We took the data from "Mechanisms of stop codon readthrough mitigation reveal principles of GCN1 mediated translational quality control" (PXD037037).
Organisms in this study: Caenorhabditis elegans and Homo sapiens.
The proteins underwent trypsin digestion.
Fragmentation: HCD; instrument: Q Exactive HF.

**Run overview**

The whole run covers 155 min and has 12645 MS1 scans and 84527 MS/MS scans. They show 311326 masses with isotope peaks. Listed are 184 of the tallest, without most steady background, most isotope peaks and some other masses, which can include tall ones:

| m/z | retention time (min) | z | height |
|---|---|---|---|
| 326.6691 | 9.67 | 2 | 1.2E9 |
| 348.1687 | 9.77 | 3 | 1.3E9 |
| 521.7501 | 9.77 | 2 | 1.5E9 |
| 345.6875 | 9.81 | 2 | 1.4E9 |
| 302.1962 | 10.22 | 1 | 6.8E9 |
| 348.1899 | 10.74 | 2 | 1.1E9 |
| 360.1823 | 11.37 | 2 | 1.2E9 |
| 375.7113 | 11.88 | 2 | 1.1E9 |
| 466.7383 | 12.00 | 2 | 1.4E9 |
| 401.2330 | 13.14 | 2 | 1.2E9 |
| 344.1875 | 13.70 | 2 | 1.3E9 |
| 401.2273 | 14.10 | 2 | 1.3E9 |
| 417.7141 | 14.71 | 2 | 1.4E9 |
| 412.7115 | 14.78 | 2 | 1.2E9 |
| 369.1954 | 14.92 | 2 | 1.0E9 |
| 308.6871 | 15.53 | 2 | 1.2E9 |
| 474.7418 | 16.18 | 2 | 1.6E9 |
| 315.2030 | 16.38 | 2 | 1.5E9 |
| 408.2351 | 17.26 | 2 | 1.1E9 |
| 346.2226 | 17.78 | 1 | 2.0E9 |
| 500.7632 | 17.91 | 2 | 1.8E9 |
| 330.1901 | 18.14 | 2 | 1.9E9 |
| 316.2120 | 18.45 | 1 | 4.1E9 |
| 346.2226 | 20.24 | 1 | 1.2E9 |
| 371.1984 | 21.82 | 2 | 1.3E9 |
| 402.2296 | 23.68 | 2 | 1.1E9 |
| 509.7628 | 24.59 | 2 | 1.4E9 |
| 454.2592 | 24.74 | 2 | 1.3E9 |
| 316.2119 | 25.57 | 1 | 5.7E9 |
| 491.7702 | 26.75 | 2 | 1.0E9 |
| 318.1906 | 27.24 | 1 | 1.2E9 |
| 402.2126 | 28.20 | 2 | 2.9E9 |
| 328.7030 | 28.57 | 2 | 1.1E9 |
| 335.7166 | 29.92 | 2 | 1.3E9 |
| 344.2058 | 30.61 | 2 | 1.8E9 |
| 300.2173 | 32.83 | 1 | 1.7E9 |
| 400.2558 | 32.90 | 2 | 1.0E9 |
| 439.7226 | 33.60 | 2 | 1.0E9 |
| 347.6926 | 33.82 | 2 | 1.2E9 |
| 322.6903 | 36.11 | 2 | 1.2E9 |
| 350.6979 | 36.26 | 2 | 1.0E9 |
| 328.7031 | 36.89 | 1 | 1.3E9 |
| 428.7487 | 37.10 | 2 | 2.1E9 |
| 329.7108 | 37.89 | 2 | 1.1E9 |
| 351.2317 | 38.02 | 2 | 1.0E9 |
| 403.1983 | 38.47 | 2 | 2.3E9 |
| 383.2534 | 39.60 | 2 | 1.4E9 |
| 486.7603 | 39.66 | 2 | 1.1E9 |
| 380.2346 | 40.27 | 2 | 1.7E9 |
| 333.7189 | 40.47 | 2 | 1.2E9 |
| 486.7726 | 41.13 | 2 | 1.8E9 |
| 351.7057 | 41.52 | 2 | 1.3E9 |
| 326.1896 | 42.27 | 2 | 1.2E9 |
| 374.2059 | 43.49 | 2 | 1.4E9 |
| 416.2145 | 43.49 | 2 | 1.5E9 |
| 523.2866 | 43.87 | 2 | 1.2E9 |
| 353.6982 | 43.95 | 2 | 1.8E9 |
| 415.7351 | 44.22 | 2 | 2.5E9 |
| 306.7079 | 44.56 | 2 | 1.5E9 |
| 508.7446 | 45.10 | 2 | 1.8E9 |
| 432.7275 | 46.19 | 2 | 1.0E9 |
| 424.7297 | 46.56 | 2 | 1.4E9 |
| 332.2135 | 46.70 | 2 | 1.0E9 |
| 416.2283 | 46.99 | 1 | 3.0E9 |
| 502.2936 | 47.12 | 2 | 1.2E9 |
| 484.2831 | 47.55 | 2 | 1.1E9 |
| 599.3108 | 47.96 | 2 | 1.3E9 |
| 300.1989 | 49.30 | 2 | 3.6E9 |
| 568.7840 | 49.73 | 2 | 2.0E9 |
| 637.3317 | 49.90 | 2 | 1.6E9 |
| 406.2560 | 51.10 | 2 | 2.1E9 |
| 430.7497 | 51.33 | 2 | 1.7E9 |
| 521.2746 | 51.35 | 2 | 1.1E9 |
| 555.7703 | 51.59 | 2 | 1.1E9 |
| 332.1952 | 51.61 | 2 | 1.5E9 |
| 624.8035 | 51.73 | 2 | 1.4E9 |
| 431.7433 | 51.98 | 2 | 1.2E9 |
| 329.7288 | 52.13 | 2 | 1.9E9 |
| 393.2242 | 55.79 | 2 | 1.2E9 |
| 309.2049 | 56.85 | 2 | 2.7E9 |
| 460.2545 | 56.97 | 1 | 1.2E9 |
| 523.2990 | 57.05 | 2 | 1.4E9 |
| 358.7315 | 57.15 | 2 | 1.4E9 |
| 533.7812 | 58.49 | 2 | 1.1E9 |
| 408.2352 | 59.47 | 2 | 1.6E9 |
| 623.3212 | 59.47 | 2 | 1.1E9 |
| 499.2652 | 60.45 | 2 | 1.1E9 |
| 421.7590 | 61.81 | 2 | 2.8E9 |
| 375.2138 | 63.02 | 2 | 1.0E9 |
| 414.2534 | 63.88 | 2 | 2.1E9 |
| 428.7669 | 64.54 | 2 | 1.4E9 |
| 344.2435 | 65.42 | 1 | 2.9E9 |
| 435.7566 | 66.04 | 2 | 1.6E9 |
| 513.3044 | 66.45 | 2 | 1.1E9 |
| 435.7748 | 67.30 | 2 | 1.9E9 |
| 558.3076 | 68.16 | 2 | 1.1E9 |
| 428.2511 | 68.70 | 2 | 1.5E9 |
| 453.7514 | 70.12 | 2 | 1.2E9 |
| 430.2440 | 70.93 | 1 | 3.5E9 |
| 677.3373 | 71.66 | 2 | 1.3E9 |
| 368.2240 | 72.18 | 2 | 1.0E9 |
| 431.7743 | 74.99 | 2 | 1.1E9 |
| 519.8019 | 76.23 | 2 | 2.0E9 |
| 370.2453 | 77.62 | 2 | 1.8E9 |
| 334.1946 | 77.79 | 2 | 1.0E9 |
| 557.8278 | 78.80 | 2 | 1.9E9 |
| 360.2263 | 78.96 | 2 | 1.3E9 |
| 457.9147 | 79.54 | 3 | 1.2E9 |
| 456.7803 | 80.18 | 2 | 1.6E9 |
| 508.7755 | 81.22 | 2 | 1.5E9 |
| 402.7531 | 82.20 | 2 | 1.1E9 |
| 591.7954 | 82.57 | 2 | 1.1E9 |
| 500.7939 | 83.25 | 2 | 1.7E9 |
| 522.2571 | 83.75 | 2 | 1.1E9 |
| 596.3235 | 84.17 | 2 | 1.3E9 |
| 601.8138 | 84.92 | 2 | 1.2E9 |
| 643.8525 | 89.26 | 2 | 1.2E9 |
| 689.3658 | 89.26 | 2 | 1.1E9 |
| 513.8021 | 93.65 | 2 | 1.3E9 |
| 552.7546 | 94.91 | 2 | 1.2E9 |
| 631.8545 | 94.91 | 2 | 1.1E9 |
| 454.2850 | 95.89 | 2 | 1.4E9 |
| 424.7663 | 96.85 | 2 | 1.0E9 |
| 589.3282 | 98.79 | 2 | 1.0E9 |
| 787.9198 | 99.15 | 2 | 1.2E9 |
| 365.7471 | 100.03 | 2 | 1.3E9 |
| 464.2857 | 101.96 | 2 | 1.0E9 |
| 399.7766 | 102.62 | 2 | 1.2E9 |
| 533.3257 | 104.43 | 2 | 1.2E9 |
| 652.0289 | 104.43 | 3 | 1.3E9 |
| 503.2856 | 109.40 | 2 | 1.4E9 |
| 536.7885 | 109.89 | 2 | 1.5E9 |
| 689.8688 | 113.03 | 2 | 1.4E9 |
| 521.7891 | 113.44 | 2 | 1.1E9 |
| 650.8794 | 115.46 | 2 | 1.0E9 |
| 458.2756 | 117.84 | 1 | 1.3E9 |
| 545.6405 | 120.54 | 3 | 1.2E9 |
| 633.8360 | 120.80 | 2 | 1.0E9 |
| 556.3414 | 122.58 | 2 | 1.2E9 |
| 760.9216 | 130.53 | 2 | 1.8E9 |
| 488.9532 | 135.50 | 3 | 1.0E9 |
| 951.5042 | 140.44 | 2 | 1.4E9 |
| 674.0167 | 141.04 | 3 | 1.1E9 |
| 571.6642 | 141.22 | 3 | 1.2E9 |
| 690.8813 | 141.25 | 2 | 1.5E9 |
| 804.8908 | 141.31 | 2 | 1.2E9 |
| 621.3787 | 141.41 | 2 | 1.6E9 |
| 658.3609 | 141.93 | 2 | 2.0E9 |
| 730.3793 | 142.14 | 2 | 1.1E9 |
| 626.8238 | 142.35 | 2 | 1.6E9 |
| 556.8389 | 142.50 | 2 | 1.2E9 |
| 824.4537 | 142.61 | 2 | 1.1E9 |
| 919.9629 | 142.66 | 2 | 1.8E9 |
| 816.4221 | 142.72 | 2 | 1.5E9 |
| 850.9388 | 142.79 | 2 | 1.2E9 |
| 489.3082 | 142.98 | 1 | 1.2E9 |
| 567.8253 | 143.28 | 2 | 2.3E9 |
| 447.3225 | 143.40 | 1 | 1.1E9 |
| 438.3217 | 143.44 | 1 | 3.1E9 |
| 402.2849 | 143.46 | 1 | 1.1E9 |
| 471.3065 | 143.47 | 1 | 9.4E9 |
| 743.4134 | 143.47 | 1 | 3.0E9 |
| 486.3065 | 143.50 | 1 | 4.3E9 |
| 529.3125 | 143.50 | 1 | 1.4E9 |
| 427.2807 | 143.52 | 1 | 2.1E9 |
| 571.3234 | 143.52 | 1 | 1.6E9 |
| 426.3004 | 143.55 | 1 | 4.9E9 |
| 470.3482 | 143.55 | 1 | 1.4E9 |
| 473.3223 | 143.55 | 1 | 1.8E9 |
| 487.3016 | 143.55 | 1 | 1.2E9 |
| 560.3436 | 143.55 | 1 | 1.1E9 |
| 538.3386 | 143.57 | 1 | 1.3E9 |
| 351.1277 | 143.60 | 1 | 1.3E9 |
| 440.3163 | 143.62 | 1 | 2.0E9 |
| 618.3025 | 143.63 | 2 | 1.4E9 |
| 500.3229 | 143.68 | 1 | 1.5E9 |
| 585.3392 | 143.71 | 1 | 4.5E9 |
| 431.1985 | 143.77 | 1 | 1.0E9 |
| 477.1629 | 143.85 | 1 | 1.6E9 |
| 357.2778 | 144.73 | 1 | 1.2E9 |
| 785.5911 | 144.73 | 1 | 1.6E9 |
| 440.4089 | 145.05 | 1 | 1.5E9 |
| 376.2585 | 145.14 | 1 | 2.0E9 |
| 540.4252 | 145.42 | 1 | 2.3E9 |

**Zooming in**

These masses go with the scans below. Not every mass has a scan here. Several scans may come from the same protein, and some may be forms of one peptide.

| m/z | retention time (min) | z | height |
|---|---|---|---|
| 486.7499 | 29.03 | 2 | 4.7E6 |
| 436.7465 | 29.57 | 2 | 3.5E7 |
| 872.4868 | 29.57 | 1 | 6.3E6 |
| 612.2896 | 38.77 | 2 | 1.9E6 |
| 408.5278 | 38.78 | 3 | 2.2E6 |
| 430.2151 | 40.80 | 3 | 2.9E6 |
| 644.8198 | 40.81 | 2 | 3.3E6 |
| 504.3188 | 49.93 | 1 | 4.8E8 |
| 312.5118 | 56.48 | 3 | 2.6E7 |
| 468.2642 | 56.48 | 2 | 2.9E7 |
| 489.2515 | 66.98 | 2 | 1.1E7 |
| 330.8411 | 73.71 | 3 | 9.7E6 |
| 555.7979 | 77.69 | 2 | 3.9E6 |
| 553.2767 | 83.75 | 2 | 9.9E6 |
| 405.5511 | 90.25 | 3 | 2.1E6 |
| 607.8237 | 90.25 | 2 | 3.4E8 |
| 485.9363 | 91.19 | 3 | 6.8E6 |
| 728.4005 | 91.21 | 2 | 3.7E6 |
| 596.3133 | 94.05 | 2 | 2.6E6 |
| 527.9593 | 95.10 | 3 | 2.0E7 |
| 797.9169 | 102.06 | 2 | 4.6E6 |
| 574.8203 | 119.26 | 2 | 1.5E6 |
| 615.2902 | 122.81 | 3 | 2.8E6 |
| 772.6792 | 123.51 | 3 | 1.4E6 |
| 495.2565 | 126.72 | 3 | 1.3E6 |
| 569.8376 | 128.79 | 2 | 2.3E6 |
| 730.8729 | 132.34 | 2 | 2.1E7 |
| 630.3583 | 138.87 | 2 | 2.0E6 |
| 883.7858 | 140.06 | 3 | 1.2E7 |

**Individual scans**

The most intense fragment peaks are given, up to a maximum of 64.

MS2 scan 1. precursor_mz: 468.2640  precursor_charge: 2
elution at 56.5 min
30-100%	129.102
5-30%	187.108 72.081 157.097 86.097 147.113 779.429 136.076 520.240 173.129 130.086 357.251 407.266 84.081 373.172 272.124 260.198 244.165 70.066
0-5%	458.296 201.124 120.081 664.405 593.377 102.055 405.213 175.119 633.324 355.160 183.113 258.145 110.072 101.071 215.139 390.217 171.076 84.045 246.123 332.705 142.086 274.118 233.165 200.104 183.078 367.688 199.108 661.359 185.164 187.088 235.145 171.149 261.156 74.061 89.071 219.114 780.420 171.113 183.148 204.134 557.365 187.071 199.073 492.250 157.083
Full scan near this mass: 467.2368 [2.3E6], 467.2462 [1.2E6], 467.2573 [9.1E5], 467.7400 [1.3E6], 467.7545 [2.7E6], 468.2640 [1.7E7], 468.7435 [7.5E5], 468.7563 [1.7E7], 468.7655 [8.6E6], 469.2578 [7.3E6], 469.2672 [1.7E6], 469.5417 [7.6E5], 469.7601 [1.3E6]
Fragment annotation:
y1 147.113
y2 260.198
y3 407.266
y5 664.405
y5^2 332.705
y6 779.429
y6^2 390.217
b2 157.097
b3 272.124
y1-NH3 130.086
a2 129.102
DA internal 187.071
AK[+58.0055] internal 258.145
DAK[+58.0055] internal 373.172
AK[+58.0055]F internal 405.213
DAK[+58.0055]F internal 520.240
Imm-V 72.081
Imm-K-NH3 84.081
Imm-L/I 86.097
Imm-F 120.081
Assignment: GVDAK[+58.0055]FIK (75%)
Source protein: 60S ribosomal protein L29 (rpl-29, O45226), if the peptide is right

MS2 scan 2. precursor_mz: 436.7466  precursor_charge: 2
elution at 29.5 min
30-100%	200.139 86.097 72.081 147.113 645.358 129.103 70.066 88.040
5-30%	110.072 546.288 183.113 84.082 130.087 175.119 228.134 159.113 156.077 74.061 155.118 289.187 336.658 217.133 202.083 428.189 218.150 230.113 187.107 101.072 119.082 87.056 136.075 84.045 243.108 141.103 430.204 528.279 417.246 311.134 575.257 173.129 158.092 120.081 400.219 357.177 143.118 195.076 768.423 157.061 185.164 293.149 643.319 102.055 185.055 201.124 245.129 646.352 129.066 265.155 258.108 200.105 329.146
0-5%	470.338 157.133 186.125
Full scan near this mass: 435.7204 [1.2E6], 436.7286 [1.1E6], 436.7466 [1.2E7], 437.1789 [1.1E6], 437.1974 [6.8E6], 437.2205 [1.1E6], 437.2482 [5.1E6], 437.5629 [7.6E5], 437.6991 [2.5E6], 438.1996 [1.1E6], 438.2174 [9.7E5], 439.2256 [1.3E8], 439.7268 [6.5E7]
Fragment annotation:
y1 147.113
y2 218.150
y3 289.187
y4 417.246
y5 546.288
y6 645.358
b2 228.134
y1-H2O 129.103
y1-NH3 130.087
y2-NH3 201.124
y4-NH3 400.219
y5-H2O 528.279
a1 87.056
a2 200.139
QA internal 200.105
EQ-CO internal 230.113
EQ internal 258.108
EQA-H2O internal 311.134
EQA internal 329.146
VEQ internal 357.177
Imm-V 72.081
Imm-E-H2O 84.045
Imm-K-NH3 84.082
Imm-L/I 86.097
Imm-Q 101.072
Imm-E 102.055
Assignment: NLVEQAAK (99%)
Source protein: Large ribosomal subunit protein mL37 (mrpl-37, O18199)

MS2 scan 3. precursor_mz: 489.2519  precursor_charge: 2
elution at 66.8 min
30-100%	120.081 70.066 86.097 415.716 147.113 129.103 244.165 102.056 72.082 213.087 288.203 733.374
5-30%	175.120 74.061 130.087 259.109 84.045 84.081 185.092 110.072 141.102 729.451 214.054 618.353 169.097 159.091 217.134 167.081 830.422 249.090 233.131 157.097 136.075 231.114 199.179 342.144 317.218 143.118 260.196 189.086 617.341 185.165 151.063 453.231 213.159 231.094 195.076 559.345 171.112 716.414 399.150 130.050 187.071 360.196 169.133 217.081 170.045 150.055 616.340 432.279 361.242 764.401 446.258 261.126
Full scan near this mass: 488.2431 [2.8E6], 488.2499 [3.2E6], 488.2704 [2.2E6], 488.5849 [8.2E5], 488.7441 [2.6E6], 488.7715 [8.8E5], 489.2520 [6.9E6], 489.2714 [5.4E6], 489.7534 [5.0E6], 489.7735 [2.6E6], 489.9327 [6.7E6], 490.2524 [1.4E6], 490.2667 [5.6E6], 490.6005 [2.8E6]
Fragment annotation:
y1 147.113
y2 260.196
y3 361.242
y4 432.279
y6 618.353
y7 733.374
y8 830.422
y8^2 415.716
y1-H2O 129.103
y1-NH3 130.087
b3-H2O 342.144
a2 217.134
PDAD internal 399.150
Imm-P 70.066
Imm-T 74.061
Imm-K-NH3 84.081
Imm-L/I 86.097
Imm-F 120.081
Assignment: FPDADATLK (99%)
Source protein: Vacuolar H ATPase (vha-20, Q9XTY9)

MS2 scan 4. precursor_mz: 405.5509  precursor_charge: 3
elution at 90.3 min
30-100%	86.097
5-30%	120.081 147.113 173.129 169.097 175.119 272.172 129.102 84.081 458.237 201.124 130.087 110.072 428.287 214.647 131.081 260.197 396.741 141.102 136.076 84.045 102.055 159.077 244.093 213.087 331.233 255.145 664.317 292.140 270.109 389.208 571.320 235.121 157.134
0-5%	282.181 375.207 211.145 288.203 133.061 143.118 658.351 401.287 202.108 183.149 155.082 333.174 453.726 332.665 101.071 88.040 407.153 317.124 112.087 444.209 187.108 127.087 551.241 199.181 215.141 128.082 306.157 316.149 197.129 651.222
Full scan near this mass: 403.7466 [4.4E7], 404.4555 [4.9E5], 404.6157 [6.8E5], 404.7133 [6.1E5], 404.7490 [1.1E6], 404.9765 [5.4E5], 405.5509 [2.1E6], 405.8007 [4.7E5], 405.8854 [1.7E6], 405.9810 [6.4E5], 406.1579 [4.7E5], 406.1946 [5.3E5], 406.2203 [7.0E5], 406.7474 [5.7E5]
Fragment annotation:
y1 175.119
y2 272.172
y4 458.237
y5 571.320
y6 658.351
b2 201.124
b3 316.149
b4 444.209
y2-NH3 255.145
a2 173.129
Imm-E-H2O 84.045
Imm-L/I 86.097
Imm-D 88.040
Imm-Q 101.071
Imm-E 102.055
Imm-R-NH3 112.087
Assignment: SLDQLSLGEPR (99%)
Source protein: Cytochrome c oxidase subunit 2 (ctc-2, P24894)

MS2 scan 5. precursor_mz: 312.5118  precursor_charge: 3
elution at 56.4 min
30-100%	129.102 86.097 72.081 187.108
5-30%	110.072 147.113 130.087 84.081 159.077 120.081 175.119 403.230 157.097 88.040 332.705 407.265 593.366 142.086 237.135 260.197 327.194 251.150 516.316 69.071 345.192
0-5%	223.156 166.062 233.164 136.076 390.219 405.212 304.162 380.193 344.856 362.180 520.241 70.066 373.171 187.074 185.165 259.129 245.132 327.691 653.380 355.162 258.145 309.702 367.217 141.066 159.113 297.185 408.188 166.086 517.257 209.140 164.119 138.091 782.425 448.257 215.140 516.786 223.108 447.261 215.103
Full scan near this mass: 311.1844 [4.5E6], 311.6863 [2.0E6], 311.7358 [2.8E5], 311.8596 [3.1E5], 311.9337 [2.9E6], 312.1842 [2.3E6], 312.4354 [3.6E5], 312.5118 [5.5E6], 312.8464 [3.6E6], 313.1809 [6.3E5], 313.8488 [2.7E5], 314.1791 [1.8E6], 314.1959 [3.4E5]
Fragment annotation:
y1 147.113
y2 260.197
y3 407.265
y4 593.366
y4^2 297.185
y5^2 332.705
y6^2 390.219
b2 157.097
y1-NH3 130.087
a2 129.102
VD-CO internal 187.108
VD internal 215.103
AK[+58.0055] internal 258.145
DAK[+58.0055] internal 373.171
AK[+58.0055]F internal 405.212
K[+58.0055]FI internal 447.261
DAK[+58.0055]F internal 520.241
Imm-V 72.081
Imm-K-NH3 84.081
Imm-L/I 86.097
Imm-D 88.040
Imm-F 120.081
Assignment: GVDAK[+58.0055]FIK (75%)
Source protein: 60S ribosomal protein L29 (rpl-29, O45226), if the peptide is right

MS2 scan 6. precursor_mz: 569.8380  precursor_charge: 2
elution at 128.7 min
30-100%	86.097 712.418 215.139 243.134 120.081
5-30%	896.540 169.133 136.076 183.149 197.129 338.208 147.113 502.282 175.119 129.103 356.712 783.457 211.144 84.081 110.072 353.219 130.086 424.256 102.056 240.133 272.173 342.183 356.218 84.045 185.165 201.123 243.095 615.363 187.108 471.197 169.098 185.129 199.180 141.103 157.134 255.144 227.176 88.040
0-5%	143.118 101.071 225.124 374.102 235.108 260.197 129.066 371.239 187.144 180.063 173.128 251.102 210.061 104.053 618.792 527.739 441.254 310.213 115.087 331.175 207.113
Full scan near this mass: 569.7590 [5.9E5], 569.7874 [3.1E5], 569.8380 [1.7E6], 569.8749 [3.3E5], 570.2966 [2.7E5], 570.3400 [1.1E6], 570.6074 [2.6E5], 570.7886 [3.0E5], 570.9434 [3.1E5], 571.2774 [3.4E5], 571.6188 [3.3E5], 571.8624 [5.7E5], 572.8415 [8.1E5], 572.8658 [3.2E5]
Fragment annotation:
y1 175.119
y2 272.173
y3 371.239
y4 502.282
y5 615.363
y6 712.418
y6^2 356.712
y7 783.457
y8 896.540
b2 243.134
b3 356.218
y2-NH3 255.144
b2-H2O 225.124
b3-H2O 338.208
a1 102.056
a2 215.139
AP-CO internal 141.103
LA-CO internal 157.134
AP internal 169.098
VP-CO internal 169.133
PI-CO internal 183.149
LA internal 185.129
VP internal 197.129
IL-CO internal 199.180
PI internal 211.144
IL internal 227.176
PIM internal 342.183
PIMV internal 441.254
Imm-E-H2O 84.045
Imm-L/I 86.097
Imm-M 104.053
Assignment: EILAPIMVPR (99%)
Source protein: Glutaminyl-peptide cyclotransferase (CELE_H27A22.1, G5EBT9)

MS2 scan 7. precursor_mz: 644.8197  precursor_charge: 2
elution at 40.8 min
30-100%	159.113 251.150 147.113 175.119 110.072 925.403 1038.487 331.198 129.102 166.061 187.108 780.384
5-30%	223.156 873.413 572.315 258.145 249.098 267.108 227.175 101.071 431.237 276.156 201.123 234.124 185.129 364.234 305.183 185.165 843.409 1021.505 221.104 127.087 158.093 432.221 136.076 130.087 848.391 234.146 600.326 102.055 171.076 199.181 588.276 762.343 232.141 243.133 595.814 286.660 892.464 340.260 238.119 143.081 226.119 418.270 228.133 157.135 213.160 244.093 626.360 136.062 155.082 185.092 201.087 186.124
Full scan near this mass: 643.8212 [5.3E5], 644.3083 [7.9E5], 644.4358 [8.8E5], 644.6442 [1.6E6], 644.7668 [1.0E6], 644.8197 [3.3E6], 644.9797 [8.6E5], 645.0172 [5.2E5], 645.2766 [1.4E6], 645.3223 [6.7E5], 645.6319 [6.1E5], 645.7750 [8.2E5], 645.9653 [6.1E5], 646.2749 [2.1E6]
Fragment annotation:
y1 175.119
y2 232.141
y4 432.221
y7 762.343
y8 925.403
y9 1038.487
y10^2 588.276
b2 251.150
b3 364.234
y1-NH3 158.093
a2 223.156
Imm-E 102.055
Imm-H 110.072
Imm-Y 136.076
Assignment: IHIYNTDAEGR (99%)
Source protein: Putative aminopeptidase W07G4.4 (lap-2, Q27245)

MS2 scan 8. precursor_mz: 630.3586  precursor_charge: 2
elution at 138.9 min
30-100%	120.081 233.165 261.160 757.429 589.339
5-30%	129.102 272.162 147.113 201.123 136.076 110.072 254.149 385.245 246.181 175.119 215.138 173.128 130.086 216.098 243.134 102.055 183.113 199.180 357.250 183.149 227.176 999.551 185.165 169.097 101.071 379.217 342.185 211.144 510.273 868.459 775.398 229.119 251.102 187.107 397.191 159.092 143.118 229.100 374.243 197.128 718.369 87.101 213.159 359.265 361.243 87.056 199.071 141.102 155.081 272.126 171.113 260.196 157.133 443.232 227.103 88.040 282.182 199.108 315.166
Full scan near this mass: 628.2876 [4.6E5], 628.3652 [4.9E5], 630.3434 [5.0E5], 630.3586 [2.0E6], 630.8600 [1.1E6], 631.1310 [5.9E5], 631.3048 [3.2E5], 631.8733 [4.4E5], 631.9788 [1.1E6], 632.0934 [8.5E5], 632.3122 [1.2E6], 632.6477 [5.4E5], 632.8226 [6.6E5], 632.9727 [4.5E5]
Fragment annotation:
y1 147.113
y3 361.243
y5 589.339
y7 757.429
y7^2 379.217
y9 999.551
b2 261.160
b3 374.243
y1-H2O 129.102
y1-NH3 130.086
y8-H2O 868.459
a2 233.165
PA-CO internal 141.102
PA internal 169.097
LT-H2O internal 197.128
EP-CO internal 199.108
LL-CO internal 199.180
LT internal 215.138
EP internal 227.103
LL internal 227.176
PM internal 229.100
LE internal 243.134
PML internal 342.185
PAPM internal 397.191
PMLT internal 443.232
PAPML internal 510.273
Imm-E 102.055
Imm-F 120.081
Assignment: FLLEPAPMLTK (98%)
Source protein: 1-phosphatidylinositol 4-kinase (CELE_Y75B8A.24, Q9XW63)

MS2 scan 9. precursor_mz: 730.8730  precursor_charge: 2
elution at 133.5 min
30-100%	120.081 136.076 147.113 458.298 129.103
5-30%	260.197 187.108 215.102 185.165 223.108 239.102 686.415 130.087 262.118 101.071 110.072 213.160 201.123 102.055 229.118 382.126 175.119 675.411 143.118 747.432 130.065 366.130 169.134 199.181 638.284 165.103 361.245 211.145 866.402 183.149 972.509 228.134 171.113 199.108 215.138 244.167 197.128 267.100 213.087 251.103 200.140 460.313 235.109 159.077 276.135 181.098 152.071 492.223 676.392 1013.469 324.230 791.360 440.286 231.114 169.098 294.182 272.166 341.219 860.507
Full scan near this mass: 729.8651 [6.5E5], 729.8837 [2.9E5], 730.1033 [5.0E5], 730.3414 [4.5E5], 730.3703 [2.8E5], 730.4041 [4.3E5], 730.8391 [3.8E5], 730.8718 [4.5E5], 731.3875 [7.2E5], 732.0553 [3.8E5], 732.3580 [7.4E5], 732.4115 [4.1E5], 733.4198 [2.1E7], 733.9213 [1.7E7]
Fragment annotation: no assignments
Assignment: unassigned

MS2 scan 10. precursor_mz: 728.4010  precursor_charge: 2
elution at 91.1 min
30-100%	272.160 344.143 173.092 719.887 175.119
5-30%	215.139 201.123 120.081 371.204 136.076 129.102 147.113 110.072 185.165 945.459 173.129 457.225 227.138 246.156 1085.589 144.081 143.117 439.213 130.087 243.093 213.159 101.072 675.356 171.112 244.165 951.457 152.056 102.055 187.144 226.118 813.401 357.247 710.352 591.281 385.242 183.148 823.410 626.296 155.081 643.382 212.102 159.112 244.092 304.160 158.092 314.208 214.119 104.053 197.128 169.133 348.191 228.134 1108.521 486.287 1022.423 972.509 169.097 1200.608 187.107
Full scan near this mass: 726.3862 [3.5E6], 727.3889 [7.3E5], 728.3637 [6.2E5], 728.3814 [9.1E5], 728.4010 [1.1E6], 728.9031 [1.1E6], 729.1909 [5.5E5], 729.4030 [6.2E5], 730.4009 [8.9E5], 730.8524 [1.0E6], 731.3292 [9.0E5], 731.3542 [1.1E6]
Fragment annotation:
y1 175.119
y5 643.382
y8 972.509
y9 1085.589
y10 1200.608
b3 371.204
b7 813.401
y1-NH3 158.092
precursor-NH3^2 719.887
Imm-Q 101.072
Imm-E 102.055
Assignment: RVDLAEEIQQVR (90%)
Source protein: Dynamin-like GTPase OPA1, mitochondrial (eat-3, Q18965)

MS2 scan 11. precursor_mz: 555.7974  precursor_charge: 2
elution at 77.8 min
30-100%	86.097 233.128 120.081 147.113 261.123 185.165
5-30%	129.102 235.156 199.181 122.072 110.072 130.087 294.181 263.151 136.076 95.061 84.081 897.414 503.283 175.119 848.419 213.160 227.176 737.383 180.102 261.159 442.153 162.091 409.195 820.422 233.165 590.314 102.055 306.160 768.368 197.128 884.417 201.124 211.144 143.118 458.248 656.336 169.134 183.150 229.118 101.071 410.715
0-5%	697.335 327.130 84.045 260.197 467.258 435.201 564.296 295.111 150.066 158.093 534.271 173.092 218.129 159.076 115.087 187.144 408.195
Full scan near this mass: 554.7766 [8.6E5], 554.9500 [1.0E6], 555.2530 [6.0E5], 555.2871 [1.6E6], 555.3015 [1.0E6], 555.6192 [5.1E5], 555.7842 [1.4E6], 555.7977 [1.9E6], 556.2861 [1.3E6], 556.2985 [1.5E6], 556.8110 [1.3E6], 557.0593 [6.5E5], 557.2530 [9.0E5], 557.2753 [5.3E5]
Fragment annotation:
y1 147.113
y5 503.283
y6 590.314
y7 737.383
y8 884.417
b2 227.176
y1-H2O 129.102
y1-NH3 130.087
y8-CH4SO 820.422
a2 199.181
LM[+15.9949]F internal 408.195
Imm-K-NH3 84.081
Imm-L/I 86.097
Imm-F 120.081
Assignment: ILM[+15.9949]FSPTASK (99%)
Source protein: Putative UDP-glucuronosyltransferase ugt-48 (ugt-48, Q18081)

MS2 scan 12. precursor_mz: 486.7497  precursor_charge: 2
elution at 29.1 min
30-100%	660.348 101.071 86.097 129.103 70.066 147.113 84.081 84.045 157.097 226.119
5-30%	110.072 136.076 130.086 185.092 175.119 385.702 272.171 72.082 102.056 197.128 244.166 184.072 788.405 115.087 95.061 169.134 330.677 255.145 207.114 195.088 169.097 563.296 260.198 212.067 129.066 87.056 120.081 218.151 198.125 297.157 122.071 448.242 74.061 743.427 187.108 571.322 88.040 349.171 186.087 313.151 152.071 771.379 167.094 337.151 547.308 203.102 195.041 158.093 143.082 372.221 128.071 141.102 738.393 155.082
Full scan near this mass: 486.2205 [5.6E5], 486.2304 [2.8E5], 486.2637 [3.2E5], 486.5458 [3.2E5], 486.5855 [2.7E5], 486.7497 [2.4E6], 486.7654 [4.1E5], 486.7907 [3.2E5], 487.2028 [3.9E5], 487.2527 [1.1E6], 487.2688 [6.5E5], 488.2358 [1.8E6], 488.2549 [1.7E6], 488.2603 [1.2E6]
Fragment annotation:
y1 175.119
y2 272.171
y4 563.296
y5 660.348
y5^2 330.677
y6 788.405
b2 185.092
b3 313.151
y1-NH3 158.093
y2-NH3 255.145
y6-NH3 771.379
a2 157.097
Imm-P 70.066
Imm-Q-NH3 84.045
Imm-Q 101.071
Imm-Y 136.076
Assignment: SPQPQYPR (99%)
Source protein: Dauer Up-Regulated (dur-1, H9G2U4)

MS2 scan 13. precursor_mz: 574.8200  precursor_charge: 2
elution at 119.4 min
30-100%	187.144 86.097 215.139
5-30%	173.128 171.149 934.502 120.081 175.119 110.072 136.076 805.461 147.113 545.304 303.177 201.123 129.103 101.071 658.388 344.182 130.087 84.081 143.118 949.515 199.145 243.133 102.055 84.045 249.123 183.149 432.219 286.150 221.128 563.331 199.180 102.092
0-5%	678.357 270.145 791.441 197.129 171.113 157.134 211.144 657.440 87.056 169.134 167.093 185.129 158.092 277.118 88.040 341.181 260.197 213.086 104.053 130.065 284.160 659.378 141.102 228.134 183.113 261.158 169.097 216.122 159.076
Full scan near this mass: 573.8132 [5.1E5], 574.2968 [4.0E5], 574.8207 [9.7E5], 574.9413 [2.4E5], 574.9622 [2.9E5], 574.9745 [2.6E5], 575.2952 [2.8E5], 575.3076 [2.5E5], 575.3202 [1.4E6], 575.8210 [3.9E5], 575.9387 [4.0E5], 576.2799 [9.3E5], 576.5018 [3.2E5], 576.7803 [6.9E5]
Fragment annotation:
y1 175.119
y2 303.177
y3 432.219
y4 545.304
y5 658.388
y6 805.461
y7 934.502
b2 215.139
b3 344.182
y1-NH3 158.092
y2-NH3 286.150
b2-H2O 197.129
a2 187.144
LE internal 243.133
EF-CO internal 249.123
FI internal 261.158
EF internal 277.118
Imm-E-H2O 84.045
Imm-L/I 86.097
Imm-Q 101.071
Imm-E 102.055
Imm-F 120.081
Assignment: TLEFILEQR (99%)
Source protein: Protein arginine methyltransferase NDUFAF7 homolog, mitochondrial (ZK1128.1, Q09644)

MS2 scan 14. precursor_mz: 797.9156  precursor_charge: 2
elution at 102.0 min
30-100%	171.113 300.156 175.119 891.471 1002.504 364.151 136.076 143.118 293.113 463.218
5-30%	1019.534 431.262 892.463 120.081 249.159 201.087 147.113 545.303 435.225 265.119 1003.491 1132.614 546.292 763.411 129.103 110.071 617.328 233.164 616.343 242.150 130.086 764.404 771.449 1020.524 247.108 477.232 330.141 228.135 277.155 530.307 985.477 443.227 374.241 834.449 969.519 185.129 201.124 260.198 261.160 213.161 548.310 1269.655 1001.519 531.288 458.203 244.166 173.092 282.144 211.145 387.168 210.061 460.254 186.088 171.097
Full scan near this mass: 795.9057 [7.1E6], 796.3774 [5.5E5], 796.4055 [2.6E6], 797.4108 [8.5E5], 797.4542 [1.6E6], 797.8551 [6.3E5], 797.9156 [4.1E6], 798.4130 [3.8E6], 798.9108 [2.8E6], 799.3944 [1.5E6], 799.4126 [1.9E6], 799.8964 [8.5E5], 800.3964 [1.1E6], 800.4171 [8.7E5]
Fragment annotation:
y1 147.113
y2 260.198
y3 374.241
y4 431.262
y5 545.303
y6 616.343
y7 763.411
y8 834.449
y9 891.471
y10 1019.534
y11 1132.614
b2 171.113
b3 300.156
b4 463.218
y1-H2O 129.103
y1-NH3 130.086
y10-NH3 1002.504
b3-H2O 282.144
a2 143.118
a4 435.225
AE-CO internal 173.092
QG internal 186.088
AE internal 201.087
NI internal 228.135
IQ internal 242.150
YI-CO internal 249.159
EY-CO internal 265.119
YI internal 277.155
EY internal 293.113
AEY internal 364.151
AEYI internal 477.232
Imm-F 120.081
Imm-Y 136.076
Assignment: VAEYIQGAFANGNIK (99%)
Source protein: Putative aminopeptidase W07G4.4 (lap-2, Q27245)

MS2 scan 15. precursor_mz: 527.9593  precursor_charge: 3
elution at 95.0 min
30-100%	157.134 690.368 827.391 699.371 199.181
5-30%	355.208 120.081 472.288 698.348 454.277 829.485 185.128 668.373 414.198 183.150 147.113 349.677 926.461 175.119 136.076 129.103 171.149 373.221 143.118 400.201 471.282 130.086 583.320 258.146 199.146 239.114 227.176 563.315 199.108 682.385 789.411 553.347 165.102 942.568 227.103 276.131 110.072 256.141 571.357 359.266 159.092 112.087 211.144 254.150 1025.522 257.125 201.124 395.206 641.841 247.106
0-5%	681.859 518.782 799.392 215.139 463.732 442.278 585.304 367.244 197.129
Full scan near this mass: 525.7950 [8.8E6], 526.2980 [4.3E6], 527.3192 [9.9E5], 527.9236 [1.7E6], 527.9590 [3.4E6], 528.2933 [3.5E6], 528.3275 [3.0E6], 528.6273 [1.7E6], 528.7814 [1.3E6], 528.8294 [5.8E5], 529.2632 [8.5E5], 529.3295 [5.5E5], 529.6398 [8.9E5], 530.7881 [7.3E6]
Fragment annotation:
y1 175.119
y5 563.315
y7 789.411
y7^2 395.206
b2 239.114
Imm-H 110.072
Imm-R-NH3 112.087
Assignment: THQLSLLPESSTLR (35%)
Source protein: Glutaminyl-peptide cyclotransferase (CELE_H27A22.1, G5EBT9), if the peptide is right

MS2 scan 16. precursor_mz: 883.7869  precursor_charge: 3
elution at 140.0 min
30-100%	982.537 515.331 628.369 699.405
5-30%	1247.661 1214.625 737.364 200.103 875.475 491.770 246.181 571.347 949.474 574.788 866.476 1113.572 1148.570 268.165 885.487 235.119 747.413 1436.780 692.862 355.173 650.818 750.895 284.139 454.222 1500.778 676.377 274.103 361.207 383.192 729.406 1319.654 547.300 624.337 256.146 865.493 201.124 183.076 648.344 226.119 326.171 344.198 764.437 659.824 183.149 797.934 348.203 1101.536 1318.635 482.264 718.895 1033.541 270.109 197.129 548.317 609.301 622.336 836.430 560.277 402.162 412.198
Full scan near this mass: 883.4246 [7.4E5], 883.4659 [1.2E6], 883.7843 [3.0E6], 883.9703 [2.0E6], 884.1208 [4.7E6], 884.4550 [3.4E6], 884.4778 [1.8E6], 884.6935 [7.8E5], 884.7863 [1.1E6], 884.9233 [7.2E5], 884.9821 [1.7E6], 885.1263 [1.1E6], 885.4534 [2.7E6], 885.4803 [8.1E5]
Fragment annotation:
y2 246.181
y3 361.207
y5 571.347
y6 628.369
y7 699.405
y8 885.487
y9 982.537
y9^2 491.770
y10 1113.572
y11 1214.625
b2 200.103
b5 547.300
b6 648.344
b7 747.413
b8 875.475
b10 1033.541
b11 1148.570
b11^2 574.788
b2-NH3 183.076
b7-H2O 729.406
b12-H2O^2 609.301
b13-H2O 1318.635
b13-H2O^2 659.824
TV internal 201.124
QP internal 226.119
PH internal 235.119
PW-CO internal 256.146
GPI internal 268.165
SAD internal 274.103
PW internal 284.139
PID internal 326.171
PHL internal 348.203
GPID internal 383.192
QSAD internal 402.162
PWAG internal 412.198
PHLTV internal 548.317
PWAGPI internal 622.336
PHLTVQ internal 676.377
Assignment: AQPHLTVQSADSTVTMPWAGPIDVK (99%)
Source protein: Large ribosomal subunit protein mL37 (mrpl-37, O18199)

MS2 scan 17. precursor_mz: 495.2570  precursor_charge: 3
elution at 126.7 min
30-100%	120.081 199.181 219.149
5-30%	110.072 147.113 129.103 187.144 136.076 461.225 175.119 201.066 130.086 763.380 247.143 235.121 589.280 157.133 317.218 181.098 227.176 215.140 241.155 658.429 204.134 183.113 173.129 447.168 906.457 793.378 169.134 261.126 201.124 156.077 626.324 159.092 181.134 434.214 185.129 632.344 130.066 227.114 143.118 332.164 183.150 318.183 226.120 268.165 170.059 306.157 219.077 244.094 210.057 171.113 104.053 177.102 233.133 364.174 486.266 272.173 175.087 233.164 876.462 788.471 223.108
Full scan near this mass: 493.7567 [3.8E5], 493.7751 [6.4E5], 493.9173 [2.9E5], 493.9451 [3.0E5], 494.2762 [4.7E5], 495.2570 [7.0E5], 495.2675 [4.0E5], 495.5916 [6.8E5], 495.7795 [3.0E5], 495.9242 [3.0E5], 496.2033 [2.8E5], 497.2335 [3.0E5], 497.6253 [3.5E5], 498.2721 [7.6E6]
Fragment annotation:
y1 156.077
y2 227.114
y3 364.174
y4 461.225
y6 589.280
y8 793.378
y9 906.457
b2 247.143
b3 318.183
a2 219.149
GAP internal 226.120
APH internal 306.157
ALM[+15.9949] internal 332.164
Imm-M 104.053
Imm-H 110.072
Imm-F 120.081
Assignment: FVALM[+15.9949]LGFGAPHAH (99%)
Source protein: Large ribosomal subunit protein mL37 (mrpl-37, O18199)

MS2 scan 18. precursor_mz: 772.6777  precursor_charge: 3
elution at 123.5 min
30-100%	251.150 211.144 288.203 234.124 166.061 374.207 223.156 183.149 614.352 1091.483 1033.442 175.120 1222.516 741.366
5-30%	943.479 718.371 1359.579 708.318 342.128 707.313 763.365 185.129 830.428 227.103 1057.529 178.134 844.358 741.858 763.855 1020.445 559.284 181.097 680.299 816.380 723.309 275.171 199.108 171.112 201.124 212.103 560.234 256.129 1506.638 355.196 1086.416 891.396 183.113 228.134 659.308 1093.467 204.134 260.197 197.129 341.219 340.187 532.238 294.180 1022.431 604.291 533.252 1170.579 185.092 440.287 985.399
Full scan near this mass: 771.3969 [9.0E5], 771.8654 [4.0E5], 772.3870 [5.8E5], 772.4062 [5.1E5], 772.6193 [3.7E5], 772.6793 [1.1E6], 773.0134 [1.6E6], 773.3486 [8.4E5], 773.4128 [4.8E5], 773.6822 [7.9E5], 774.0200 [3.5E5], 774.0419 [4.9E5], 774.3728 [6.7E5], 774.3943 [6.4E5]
Fragment annotation:
y1 175.120
y2 288.203
y7 891.396
y8 1020.445
y9 1091.483
y10 1222.516
y11 1359.579
y11^2 680.299
y12 1506.638
y17^2 1033.442
b2 251.150
y18-NH3^2 1093.467
a2 223.156
PED internal 342.128
PEDFA internal 560.234
Assignment: LHPEDFAFHMAEC[+57.0215]EQADLR (99%)
Source protein: Putative aminopeptidase W07G4.4 (lap-2, Q27245)

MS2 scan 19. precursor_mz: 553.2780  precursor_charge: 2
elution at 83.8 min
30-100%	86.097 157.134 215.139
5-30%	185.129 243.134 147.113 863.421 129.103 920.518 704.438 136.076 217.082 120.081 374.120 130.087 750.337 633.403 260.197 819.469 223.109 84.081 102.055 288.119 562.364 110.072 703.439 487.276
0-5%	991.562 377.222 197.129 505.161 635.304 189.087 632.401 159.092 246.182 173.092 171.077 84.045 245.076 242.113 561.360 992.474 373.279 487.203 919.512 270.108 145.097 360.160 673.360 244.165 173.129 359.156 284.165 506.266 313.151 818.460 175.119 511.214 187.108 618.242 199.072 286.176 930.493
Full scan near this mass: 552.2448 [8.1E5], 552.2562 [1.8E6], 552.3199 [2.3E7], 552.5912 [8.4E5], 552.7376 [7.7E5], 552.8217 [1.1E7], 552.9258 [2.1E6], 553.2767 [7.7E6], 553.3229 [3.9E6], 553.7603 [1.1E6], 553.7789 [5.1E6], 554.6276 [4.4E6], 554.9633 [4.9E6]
Fragment annotation:
y1 147.113
y2 246.182
y3 377.222
y4 506.266
y5 635.304
y6 750.337
y7 863.421
b2 243.134
y1-H2O 129.103
y1-NH3 130.087
a2 215.139
DE-CO internal 217.082
DE internal 245.076
EMV internal 360.160
DEE internal 374.120
EIDE internal 487.203
DEEM internal 505.161
Imm-E-H2O 84.045
Imm-K-NH3 84.081
Imm-L/I 86.097
Imm-E 102.055
Assignment: LEIDEEMVK (99%)
Source protein: Large ribosomal subunit protein mL37 (mrpl-37, O18199)
Apparently also in the isolation window: LATDAASTILK, 2+, precursor 552.32. Ions: b2 185.129, y2 260.197, b3 286.176, y3 373.279, y5 561.360, y6 632.401, y7 703.439, y8 818.460, y9 919.512

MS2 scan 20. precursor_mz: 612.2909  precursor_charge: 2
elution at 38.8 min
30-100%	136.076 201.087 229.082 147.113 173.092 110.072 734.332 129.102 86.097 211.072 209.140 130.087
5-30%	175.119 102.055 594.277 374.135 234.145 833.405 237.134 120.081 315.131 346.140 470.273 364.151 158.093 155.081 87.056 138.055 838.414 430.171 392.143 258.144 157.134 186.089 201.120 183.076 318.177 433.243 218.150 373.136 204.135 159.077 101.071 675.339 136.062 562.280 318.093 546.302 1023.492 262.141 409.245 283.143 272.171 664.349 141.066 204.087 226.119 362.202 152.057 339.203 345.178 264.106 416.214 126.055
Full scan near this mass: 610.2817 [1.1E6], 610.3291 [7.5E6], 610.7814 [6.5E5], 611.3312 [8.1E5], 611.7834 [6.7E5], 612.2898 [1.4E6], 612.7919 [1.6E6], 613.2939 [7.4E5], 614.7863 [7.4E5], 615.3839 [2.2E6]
Fragment annotation:
y1 147.113
y3 409.245
y4 546.302
y6 838.414
y8 1023.492
b2 201.087
b3 315.131
y1-H2O 129.102
y1-NH3 130.087
b2-H2O 183.076
a2 173.092
AYE-H2O internal 346.140
AYE internal 364.151
YEH internal 430.171
Imm-N 87.056
Imm-E 102.055
Imm-H 110.072
Imm-Y 136.076
Assignment: AENAYEHYVK (99%)
Source protein: Myosin motor domain-containing protein (hum-8, U4PBY2)

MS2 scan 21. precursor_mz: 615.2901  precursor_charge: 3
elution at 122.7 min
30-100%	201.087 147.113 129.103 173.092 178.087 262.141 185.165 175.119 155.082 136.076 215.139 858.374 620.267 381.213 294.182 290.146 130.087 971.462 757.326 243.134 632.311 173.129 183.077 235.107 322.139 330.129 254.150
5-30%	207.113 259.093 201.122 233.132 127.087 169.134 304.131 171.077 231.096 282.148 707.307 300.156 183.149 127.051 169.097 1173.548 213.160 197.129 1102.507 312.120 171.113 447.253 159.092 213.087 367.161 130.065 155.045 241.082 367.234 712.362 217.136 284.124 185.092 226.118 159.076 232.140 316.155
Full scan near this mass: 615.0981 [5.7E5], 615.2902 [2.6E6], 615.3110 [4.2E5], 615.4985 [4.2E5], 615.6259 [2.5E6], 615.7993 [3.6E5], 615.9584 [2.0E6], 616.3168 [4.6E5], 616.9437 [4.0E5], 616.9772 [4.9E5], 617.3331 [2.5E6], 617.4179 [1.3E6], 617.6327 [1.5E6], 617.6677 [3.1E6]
Fragment annotation:
y1 147.113
y2 262.141
y5 620.267
y6 757.326
y7 858.374
y8 971.462
y9 1102.507
y10 1173.548
b2 201.087
b3 300.156
y1-H2O 129.103
y1-NH3 130.087
y12-H2O^2 707.307
b2-H2O 183.077
b3-H2O 282.148
b12-H2O^2 632.311
a2 173.092
EEA-H2O internal 312.120
EEA internal 330.129
Imm-W 159.092
Assignment: EAVIEEAMLTHGWDDK (99%)
Source protein: Dynamin-like GTPase OPA1, mitochondrial (eat-3, Q18965)

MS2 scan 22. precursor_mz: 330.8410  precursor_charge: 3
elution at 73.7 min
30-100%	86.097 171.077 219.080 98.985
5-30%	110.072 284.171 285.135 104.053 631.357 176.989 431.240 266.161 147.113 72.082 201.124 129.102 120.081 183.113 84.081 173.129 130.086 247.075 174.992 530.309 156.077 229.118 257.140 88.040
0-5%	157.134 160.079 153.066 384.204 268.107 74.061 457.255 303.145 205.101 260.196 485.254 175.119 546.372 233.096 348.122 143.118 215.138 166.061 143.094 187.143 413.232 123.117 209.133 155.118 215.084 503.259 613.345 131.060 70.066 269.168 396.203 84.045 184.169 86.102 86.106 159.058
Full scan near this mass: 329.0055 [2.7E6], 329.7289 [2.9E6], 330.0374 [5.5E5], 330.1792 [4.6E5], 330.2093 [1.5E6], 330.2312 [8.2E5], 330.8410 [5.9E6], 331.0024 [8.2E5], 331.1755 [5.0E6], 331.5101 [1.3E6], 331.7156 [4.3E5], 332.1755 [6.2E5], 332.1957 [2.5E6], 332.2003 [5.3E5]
Fragment annotation:
y1 147.113
y1^2 74.061
y2 284.171
y3 431.240
y4 530.309
y5 631.357
b2 229.118
y1-H2O 129.102
y1-NH3 130.086
y2-H2O 266.161
y3-H2O 413.232
y5-H2O 613.345
a2 201.124
MT-CO internal 205.101
MT-H2O internal 215.084
DM-CO internal 219.080
MT internal 233.096
DM internal 247.075
FH-CO internal 257.140
FH internal 285.135
DMT internal 348.122
VFH internal 384.204
TVFH internal 485.254
Imm-V 72.082
Imm-K-NH3 84.081
Imm-L/I 86.097
Imm-D 88.040
Imm-M 104.053
Imm-H 110.072
Imm-F 120.081
Assignment: LDMTVFHK (99%)
Source protein: Large ribosomal subunit protein mL37 (mrpl-37, O18199)

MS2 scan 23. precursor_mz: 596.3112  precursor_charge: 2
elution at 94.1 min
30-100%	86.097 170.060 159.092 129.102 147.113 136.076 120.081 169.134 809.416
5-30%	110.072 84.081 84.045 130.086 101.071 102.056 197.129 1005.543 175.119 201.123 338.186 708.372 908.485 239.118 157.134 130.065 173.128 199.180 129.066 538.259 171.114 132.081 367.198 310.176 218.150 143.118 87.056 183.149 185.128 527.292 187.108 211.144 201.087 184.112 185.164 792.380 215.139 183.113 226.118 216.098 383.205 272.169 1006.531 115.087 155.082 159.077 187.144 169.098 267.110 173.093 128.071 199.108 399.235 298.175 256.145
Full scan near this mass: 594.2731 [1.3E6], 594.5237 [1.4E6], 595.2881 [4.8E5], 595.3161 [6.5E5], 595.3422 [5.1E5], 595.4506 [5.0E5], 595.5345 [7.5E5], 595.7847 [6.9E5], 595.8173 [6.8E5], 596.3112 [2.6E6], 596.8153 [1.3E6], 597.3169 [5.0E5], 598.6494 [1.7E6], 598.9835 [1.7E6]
Fragment annotation:
y1 147.113
y2 310.176
y4 538.259
y6 708.372
y7 809.416
y8 908.485
y9 1005.543
b3 383.205
y1-H2O 129.102
y1-NH3 130.086
y7-NH3 792.380
a2 256.145
PVT internal 298.175
Imm-K-NH3 84.081
Imm-L/I 86.097
Imm-N 87.056
Imm-Y 136.076
Imm-W 159.092
Assignment: WPVTGLNNYK (99%)
Source protein: Putative UDP-glucuronosyltransferase ugt-48 (ugt-48, Q18081)

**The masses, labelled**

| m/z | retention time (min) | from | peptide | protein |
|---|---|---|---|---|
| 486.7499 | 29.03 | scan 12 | SPQPQYPR | dur-1 |
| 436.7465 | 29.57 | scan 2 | NLVEQAAK | mrpl-37 |
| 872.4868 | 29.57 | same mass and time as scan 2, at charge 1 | NLVEQAAK | mrpl-37 |
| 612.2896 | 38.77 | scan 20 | AENAYEHYVK | hum-8 |
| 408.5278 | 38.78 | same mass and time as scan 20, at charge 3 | AENAYEHYVK | hum-8 |
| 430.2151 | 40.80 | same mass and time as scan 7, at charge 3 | IHIYNTDAEGR | lap-2 |
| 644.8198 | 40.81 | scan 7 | IHIYNTDAEGR | lap-2 |
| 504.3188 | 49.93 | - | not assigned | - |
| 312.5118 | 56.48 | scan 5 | GVDAK[+58.0055]FIK (uncertain) | rpl-29, if the peptide is right |
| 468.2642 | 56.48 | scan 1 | GVDAK[+58.0055]FIK (uncertain) | rpl-29, if the peptide is right |
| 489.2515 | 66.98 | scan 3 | FPDADATLK | vha-20 |
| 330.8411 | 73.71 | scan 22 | LDMTVFHK | mrpl-37 |
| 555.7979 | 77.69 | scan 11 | ILM[+15.9949]FSPTASK | ugt-48 |
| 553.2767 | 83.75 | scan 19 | LEIDEEMVK | mrpl-37 |
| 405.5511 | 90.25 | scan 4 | SLDQLSLGEPR | ctc-2 |
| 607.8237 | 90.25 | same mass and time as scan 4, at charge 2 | SLDQLSLGEPR | ctc-2 |
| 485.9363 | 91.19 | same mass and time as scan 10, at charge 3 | RVDLAEEIQQVR | eat-3 |
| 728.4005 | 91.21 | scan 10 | RVDLAEEIQQVR | eat-3 |
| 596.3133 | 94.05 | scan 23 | WPVTGLNNYK | ugt-48 |
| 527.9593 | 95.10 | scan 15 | THQLSLLPESSTLR (only a guess) | Glutaminyl-peptide cyclotransferase (G5EBT9), if the peptide is right |
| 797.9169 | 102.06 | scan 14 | VAEYIQGAFANGNIK | lap-2 |
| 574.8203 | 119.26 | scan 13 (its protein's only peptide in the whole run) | TLEFILEQR | ZK1128.1 (rests on one peptide) |
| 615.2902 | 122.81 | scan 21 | EAVIEEAMLTHGWDDK | eat-3 |
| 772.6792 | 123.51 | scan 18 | LHPEDFAFHMAEC[+57.0215]EQADLR | lap-2 |
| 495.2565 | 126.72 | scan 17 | FVALM[+15.9949]LGFGAPHAH | mrpl-37 |
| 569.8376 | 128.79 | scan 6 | EILAPIMVPR | Glutaminyl-peptide cyclotransferase (G5EBT9) |
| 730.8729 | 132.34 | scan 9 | not assigned | - |
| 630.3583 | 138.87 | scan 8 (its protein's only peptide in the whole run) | FLLEPAPMLTK | 1-phosphatidylinositol 4-kinase (Q9XW63) (rests on one peptide) |
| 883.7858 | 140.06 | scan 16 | AQPHLTVQSADSTVTMPWAGPIDVK | mrpl-37 |

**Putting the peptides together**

- Scans 2, 16, 17, 19 and 22: 5 peptides of Large ribosomal subunit protein mL37 (mrpl-37, O18199). These scans cover residues 62-69, 134-142, 235-259 and 411-432 of its 432 residues.
- Scans 7, 14 and 18: 3 peptides of Putative aminopeptidase W07G4.4 (lap-2, Q27245). These scans cover residues 203-217, 348-358 and 431-449 of its 522 residues.
- Scans 10 and 21: 2 peptides of Dynamin-like GTPase OPA1, mitochondrial (eat-3, Q18965). These scans cover residues 703-718 and 935-946 of its 964 residues.
- Scans 11 and 23: 2 peptides of Putative UDP-glucuronosyltransferase ugt-48 (ugt-48, Q18081). These scans cover residues 20-29 and 72-81 of its 526 residues.